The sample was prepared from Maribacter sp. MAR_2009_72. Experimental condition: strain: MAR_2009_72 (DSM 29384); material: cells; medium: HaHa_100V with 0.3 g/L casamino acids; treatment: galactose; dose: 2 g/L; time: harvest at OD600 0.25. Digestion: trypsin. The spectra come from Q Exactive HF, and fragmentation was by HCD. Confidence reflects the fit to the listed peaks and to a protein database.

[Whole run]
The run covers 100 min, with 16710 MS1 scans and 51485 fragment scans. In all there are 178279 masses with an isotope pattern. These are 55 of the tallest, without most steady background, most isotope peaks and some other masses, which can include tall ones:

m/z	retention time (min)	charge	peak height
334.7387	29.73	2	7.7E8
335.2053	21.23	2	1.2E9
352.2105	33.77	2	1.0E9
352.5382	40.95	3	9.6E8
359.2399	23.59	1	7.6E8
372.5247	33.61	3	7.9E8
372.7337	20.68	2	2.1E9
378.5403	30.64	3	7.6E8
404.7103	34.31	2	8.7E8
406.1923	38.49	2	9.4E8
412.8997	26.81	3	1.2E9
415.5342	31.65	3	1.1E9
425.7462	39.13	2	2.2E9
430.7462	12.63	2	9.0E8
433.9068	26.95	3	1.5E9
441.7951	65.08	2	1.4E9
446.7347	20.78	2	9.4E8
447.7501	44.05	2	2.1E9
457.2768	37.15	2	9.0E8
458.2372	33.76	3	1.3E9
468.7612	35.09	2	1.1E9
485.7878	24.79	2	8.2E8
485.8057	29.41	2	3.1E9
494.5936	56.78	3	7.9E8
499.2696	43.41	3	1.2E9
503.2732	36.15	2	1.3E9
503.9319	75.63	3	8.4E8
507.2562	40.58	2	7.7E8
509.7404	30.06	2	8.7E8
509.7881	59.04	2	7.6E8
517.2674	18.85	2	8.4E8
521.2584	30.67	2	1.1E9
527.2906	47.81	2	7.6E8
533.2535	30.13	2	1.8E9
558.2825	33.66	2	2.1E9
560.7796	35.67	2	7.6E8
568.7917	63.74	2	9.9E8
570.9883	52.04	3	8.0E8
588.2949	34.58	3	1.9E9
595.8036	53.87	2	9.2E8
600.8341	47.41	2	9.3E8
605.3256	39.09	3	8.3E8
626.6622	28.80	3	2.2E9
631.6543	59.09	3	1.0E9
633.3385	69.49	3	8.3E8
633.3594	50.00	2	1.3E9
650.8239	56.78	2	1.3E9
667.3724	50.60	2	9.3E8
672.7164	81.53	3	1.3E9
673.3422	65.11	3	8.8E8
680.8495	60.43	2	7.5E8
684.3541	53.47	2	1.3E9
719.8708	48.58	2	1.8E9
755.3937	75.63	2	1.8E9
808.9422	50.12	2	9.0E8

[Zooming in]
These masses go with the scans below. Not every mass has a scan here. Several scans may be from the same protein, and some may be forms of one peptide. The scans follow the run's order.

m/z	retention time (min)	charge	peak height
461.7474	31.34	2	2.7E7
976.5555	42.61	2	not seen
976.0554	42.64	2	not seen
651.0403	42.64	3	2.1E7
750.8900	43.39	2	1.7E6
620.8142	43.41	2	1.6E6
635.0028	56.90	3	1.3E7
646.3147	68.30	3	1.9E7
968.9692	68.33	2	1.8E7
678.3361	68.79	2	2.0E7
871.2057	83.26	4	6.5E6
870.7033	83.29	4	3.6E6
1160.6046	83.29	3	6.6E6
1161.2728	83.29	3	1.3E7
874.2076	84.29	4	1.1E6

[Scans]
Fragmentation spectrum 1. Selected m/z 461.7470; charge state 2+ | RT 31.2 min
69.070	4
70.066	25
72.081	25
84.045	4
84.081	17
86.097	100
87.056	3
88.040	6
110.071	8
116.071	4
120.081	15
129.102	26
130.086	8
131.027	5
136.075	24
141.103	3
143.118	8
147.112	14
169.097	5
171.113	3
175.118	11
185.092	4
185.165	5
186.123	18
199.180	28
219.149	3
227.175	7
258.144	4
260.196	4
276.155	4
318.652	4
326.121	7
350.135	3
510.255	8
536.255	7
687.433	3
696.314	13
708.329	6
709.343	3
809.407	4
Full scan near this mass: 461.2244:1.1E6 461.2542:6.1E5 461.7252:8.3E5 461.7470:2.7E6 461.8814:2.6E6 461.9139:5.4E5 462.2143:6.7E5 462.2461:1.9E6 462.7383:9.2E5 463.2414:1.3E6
Marked peaks:
immonium E-H2O 84.045
immonium K-NH3 84.081
immonium L/I 86.097
immonium D 88.040
y1-H2O+ 129.102
y1-NH3+ 130.086
immonium Y 136.075
y1+ 147.112
a2+ 199.180
b2+ 227.175
y2-H2O+ 258.144
y2+ 276.155
int ADY 350.135
y4+ 510.255
y6+ 696.314
y7+ 809.407
Leading candidate: ILADYAEK
Probability: 0.99
Protein: Aminobenzoyl-glutamate utilization protein B (SAMN05192540_2883, A0A1H4RJ90, Maribacter dokdonensis)

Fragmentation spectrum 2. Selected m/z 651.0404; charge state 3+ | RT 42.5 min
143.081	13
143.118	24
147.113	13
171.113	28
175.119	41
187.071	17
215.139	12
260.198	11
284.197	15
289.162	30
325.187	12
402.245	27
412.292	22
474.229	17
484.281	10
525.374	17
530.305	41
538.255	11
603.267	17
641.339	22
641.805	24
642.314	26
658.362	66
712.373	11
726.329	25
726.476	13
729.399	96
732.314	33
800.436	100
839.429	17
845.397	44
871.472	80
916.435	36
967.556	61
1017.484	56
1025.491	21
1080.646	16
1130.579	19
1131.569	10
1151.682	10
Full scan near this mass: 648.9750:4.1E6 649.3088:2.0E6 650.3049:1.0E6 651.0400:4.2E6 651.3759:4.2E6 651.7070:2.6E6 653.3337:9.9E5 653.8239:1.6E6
Marked peaks:
int AA 143.081
y1+ 175.119
y2+ 289.162
y3+ 402.245
b4+ 412.292
b11++ 484.281
b5+ 525.374
y4+ 530.305
y5-NH3+ 641.339
y5+ 658.362
y6-NH3+ 712.373
y6+ 729.399
y7+ 800.436
y8+ 871.472
b11+ 967.556
b12+ 1080.646
b13+ 1151.682
Leading candidate: KIAVIGSGPSGLAAAQQLNR
Probability: 0.99
Probable co-eluting peptide: AVITALEESPDR/2 at m/z 650.84, with b2+ 171.113, b3+ 284.197, y4+ 474.229, y6+ 732.314, y7+ 845.397, y8+ 916.435, y9+ 1017.484

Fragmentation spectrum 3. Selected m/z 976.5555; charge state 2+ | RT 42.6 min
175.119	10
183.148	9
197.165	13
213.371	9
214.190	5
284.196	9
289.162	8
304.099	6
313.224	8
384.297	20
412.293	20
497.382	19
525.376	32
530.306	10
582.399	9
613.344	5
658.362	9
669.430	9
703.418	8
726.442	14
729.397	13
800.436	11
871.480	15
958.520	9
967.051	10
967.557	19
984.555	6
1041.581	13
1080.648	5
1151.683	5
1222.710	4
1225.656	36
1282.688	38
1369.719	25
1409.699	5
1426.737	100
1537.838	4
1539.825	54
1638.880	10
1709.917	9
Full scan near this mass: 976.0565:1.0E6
Marked peaks:
y1+ 175.119
a2+ 214.190
int IAV 284.196
y2+ 289.162
b3+ 313.224
a4+ 384.297
b4+ 412.293
a5+ 497.382
b5+ 525.376
y4+ 530.306
b6+ 582.399
y12++ 613.344
y5+ 658.362
b7+ 669.430
b8+ 726.442
y6+ 729.397
y7+ 800.436
y8+ 871.480
precursor-H2O++ 967.051
b11+ 967.557
y9+ 984.555
y10+ 1041.581
b12+ 1080.648
b13+ 1151.683
b14+ 1222.710
y12+ 1225.656
y13+ 1282.688
y14+ 1369.719
y15-NH3+ 1409.699
y15+ 1426.737
y16+ 1539.825
y17+ 1638.880
y18+ 1709.917
Leading candidate: KIAVIGSGPSGLAAAQQLNR picked at isotope +1
Probability: 0.99

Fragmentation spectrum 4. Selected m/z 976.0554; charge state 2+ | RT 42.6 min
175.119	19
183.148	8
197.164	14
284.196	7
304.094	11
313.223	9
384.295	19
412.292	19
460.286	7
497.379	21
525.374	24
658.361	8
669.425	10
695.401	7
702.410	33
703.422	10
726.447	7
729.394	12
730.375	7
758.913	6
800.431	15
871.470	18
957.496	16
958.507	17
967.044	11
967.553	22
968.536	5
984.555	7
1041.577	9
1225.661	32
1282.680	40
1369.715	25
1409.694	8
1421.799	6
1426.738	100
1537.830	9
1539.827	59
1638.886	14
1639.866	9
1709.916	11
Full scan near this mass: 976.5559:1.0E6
The same neutral mass as scan 2, in a different charge state and at about the same time. Recurring here: scan 2's b4+, b5+, b11+, y1+, y5+, y6+, y7+ and y8+.
Marked peaks:
y1+ 175.119
int IAV 284.196
b3+ 313.223
a4+ 384.295
b4+ 412.292
a5+ 497.379
b5+ 525.374
y5+ 658.361
b7+ 669.425
b16-H2O++ 702.410
b8+ 726.447
y6+ 729.394
y7+ 800.431
y8+ 871.470
precursor-H2O++ 967.044
b11+ 967.553
y9+ 984.555
y10+ 1041.577
y12+ 1225.661
y13+ 1282.680
y14+ 1369.715
y15-NH3+ 1409.694
b16+ 1421.799
y15+ 1426.738
y16+ 1539.827
y17+ 1638.886
y18+ 1709.916
Leading candidate: KIAVIGSGPSGLAAAQQLNR
Probability: 0.99

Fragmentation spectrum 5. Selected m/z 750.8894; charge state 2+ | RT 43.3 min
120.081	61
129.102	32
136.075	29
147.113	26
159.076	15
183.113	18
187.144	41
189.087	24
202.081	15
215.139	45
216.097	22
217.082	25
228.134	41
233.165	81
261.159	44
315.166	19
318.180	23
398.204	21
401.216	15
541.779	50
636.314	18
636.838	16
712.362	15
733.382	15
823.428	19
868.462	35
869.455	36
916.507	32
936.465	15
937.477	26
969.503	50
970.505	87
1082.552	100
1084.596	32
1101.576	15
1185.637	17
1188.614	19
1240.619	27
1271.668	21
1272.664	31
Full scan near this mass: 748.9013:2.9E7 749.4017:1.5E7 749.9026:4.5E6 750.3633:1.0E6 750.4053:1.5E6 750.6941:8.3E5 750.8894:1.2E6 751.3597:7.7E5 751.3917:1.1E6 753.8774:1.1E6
Marked peaks:
immonium F 120.081
y1-H2O+ 129.102
immonium Y 136.075
y1+ 147.113
a2+ 233.165
b2+ 261.159
b3+ 318.180
b4-H2O+ 401.216
y9++ 541.779
y9+ 1082.552
y11+ 1240.619
Leading candidate: FLGTPAEEKYFAK
Probability: 0.90
Protein: Aminobenzoyl-glutamate utilization protein B (SAMN05192540_2883, A0A1H4RJ90, Maribacter dokdonensis)

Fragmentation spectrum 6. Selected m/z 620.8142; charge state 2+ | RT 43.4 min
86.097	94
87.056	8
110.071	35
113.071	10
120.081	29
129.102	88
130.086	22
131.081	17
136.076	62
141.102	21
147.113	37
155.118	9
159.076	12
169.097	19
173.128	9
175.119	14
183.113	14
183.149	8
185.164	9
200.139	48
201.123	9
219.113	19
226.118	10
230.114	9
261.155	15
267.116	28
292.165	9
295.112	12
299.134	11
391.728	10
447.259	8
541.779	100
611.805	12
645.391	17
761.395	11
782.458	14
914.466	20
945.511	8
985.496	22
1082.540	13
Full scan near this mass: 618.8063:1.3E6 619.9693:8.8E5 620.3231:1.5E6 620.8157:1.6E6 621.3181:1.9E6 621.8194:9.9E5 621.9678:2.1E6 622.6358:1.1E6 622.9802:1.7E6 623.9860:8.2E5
Marked peaks:
immonium F 120.081
y1-H2O+ 129.102
y1-NH3+ 130.086
a2+ 131.081
immonium Y 136.076
y1+ 147.113
b2+ 159.076
y2-H2O+ 200.139
y2-NH3+ 201.123
y9++ 541.779
precursor-H2O++ 611.805
y7+ 914.466
y8+ 985.496
Leading candidate: GTPAEEKYFAK
Probability: 0.90
Protein: Aminobenzoyl-glutamate utilization protein B (SAMN05192540_2883, A0A1H4RJ90, Maribacter dokdonensis)

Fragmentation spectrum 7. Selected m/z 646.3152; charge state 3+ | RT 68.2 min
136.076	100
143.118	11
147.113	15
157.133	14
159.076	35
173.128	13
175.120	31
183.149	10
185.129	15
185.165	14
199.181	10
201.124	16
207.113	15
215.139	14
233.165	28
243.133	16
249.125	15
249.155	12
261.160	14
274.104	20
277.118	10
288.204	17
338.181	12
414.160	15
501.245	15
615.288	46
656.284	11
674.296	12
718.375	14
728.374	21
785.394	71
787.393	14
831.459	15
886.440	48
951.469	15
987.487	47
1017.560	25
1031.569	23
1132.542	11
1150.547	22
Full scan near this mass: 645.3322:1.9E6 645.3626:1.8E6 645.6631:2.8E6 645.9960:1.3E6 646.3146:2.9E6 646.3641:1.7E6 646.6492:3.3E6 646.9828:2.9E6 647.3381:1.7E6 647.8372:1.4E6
Marked peaks:
immonium Y 136.076
int AL-CO 157.133
b2+ 159.076
y1+ 175.120
int AL 185.129
int LE-CO 215.139
int LE 243.133
int ASD 274.104
y2+ 338.181
b5-H2O+ 414.160
y3+ 501.245
y4+ 615.288
b7-H2O+ 656.284
b7+ 674.296
y5+ 728.374
y6+ 785.394
y7+ 886.440
y8+ 987.487
y9-H2O+ 1132.542
y9+ 1150.547
Leading candidate: SASDALELYTTGINYYR
Probability: 0.99
Protein: Aminobenzoyl-glutamate utilization protein B (SAMN05192540_2883, A0A1H4RJ90, Maribacter dokdonensis)

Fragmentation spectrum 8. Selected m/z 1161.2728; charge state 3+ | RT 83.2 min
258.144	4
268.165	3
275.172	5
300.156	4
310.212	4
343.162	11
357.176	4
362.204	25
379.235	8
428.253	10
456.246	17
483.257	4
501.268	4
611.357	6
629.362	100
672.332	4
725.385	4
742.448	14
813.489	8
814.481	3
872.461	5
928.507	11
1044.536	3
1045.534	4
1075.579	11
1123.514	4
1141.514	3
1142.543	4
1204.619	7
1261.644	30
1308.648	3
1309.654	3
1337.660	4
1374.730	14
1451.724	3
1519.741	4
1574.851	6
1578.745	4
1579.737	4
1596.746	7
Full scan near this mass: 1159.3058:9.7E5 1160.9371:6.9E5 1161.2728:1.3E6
Marked peaks:
y2-NH3+ 258.144
int LPG 268.165
y2+ 275.172
int ADI 300.156
int PVI 310.212
b4+ 343.162
y3+ 362.204
a5+ 428.253
b5+ 456.246
int PGISQ 483.257
y6-H2O+ 611.357
y6+ 629.362
b8+ 725.385
y7+ 742.448
y8+ 813.489
b9+ 872.461
y9+ 928.507
b11+ 1044.536
b11+ iso1 1045.534
y10+ 1075.579
y11+ 1204.619
y12+ 1261.644
b13+ 1308.648
b13+ iso1 1309.654
y13+ 1374.730
y15+ 1574.851
b17-H2O+ 1578.745
b17-H2O+ iso1 1579.737
b17+ 1596.746
Leading candidate: GVADIPTAFTATYGSGSPVISILGEFDALPGISQK picked at isotope +2
Probability: 0.99
Protein: Aminobenzoyl-glutamate utilization protein B (SAMN05192540_2883, A0A1H4RJ90, Maribacter dokdonensis)

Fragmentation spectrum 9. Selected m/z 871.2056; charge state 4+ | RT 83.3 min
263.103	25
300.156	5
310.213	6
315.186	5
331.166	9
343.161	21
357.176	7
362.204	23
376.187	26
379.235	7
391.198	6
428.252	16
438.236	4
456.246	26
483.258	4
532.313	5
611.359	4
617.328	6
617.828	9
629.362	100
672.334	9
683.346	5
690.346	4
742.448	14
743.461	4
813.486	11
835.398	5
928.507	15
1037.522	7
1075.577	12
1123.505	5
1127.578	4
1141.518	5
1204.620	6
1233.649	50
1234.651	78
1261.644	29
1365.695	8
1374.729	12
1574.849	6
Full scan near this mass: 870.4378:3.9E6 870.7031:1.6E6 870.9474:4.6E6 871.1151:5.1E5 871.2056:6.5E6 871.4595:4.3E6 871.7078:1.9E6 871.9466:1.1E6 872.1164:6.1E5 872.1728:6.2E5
Marked peaks:
int FD 263.103
int ADI 300.156
int PVI 310.213
y6++ 315.186
b4+ 343.161
y3+ 362.204
int AFTA 391.198
a5+ 428.252
b5-H2O+ 438.236
b5+ 456.246
int PGISQ 483.258
y5+ 532.313
y6-H2O+ 611.359
y6+ 629.362
y7+ 742.448
y8+ 813.486
y9+ 928.507
y10+ 1075.577
b12-H2O+ 1127.578
y11+ 1204.620
y12+ 1261.644
y13+ 1374.729
y15+ 1574.849
Leading candidate: GVADIPTAFTATYGSGSPVISILGEFDALPGISQK picked at isotope +2
Probability: 0.90
Protein: Aminobenzoyl-glutamate utilization protein B (SAMN05192540_2883, A0A1H4RJ90, Maribacter dokdonensis)

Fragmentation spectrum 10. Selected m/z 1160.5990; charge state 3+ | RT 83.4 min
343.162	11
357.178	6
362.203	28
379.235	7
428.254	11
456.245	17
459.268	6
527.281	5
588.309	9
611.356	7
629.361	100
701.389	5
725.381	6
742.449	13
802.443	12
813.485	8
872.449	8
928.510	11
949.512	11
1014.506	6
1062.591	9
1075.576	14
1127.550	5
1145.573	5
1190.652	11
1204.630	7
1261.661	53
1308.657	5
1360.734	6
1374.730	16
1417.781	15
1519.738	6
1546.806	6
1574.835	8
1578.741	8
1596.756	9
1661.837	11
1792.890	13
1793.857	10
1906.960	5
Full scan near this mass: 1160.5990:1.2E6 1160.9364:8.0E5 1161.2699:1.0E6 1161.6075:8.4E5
Marked peaks:
b4+ 343.162
y3+ 362.203
a5+ 428.254
b5+ 456.245
y6-H2O+ 611.356
y6+ 629.361
b8+ 725.381
y7+ 742.449
y8+ 813.485
b9+ 872.449
y9+ 928.510
y10+ 1075.576
b12+ 1145.573
y11+ 1204.630
y12+ 1261.661
b13+ 1308.657
y13+ 1374.730
y15+ 1574.835
b17-H2O+ 1578.741
b17+ 1596.756
b19+ 1792.890
Leading candidate: GVADIPTAFTATYGSGSPVISILGEFDALPGISQK
Probability: 0.99
Protein: Aminobenzoyl-glutamate utilization protein B (SAMN05192540_2883, A0A1H4RJ90, Maribacter dokdonensis)

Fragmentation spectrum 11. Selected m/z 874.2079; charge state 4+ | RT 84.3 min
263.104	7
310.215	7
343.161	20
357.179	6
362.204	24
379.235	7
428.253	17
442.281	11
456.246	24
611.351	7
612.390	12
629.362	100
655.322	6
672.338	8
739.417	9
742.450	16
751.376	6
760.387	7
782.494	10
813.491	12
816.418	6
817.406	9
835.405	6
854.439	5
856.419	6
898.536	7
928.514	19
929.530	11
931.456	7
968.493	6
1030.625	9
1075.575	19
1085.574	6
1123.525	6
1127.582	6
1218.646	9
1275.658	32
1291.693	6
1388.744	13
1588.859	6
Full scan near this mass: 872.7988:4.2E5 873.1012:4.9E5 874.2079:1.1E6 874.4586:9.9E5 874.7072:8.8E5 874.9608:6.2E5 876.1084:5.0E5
Marked peaks:
int FD 263.104
int PVI 310.215
b4+ 343.161
y3+ 362.204
a5+ 428.253
b5+ 456.246
y6-H2O+ 611.351
y6+ 629.362
y7+ 742.450
y8+ 813.491
b9-H2O+ 854.439
y9+ 928.514
y10+ 1075.575
b12-H2O+ 1127.582
y11+ 1218.646
y12+ 1275.658
y13+ 1388.744
y15+ 1588.859
Leading candidate: GVADIPTAFTATYGSGSPVISILGE(me)FDALPGISQK
Probability: 0.40
Protein: Aminobenzoyl-glutamate utilization protein B (SAMN05192540_2883, A0A1H4RJ90, Maribacter dokdonensis), if the peptide is right

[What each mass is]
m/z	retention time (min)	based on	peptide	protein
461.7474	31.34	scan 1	ILADYAEK	Aminobenzoyl-glutamate utilization protein B (A0A1H4RJ90)
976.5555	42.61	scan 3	KIAVIGSGPSGLAAAQQLNR picked at isotope +1	-
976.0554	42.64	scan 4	KIAVIGSGPSGLAAAQQLNR	-
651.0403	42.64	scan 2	KIAVIGSGPSGLAAAQQLNR	-
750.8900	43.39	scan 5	FLGTPAEEKYFAK	Aminobenzoyl-glutamate utilization protein B (A0A1H4RJ90)
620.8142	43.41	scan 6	GTPAEEKYFAK	Aminobenzoyl-glutamate utilization protein B (A0A1H4RJ90)
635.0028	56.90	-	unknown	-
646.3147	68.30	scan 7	SASDALELYTTGINYYR	Aminobenzoyl-glutamate utilization protein B (A0A1H4RJ90)
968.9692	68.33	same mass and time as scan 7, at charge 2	SASDALELYTTGINYYR	Aminobenzoyl-glutamate utilization protein B (A0A1H4RJ90)
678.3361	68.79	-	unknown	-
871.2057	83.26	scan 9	GVADIPTAFTATYGSGSPVISILGEFDALPGISQK picked at isotope +2	Aminobenzoyl-glutamate utilization protein B (A0A1H4RJ90)
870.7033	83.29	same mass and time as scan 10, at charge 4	GVADIPTAFTATYGSGSPVISILGEFDALPGISQK	Aminobenzoyl-glutamate utilization protein B (A0A1H4RJ90)
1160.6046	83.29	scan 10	GVADIPTAFTATYGSGSPVISILGEFDALPGISQK	Aminobenzoyl-glutamate utilization protein B (A0A1H4RJ90)
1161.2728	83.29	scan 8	GVADIPTAFTATYGSGSPVISILGEFDALPGISQK picked at isotope +2	Aminobenzoyl-glutamate utilization protein B (A0A1H4RJ90)
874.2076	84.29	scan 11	GVADIPTAFTATYGSGSPVISILGE(me)FDALPGISQK (only a guess)	Aminobenzoyl-glutamate utilization protein B (A0A1H4RJ90), if the peptide is right

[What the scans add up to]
- Scans 1, 5, 6, 7, 8, 9 and 10: 5 peptides of Aminobenzoyl-glutamate utilization protein B (SAMN05192540_2883, A0A1H4RJ90, Maribacter dokdonensis). These scans cover residues 57-64, 72-106, 154-166 and 223-239 of its 469 residues. Scan 11 may belong here too.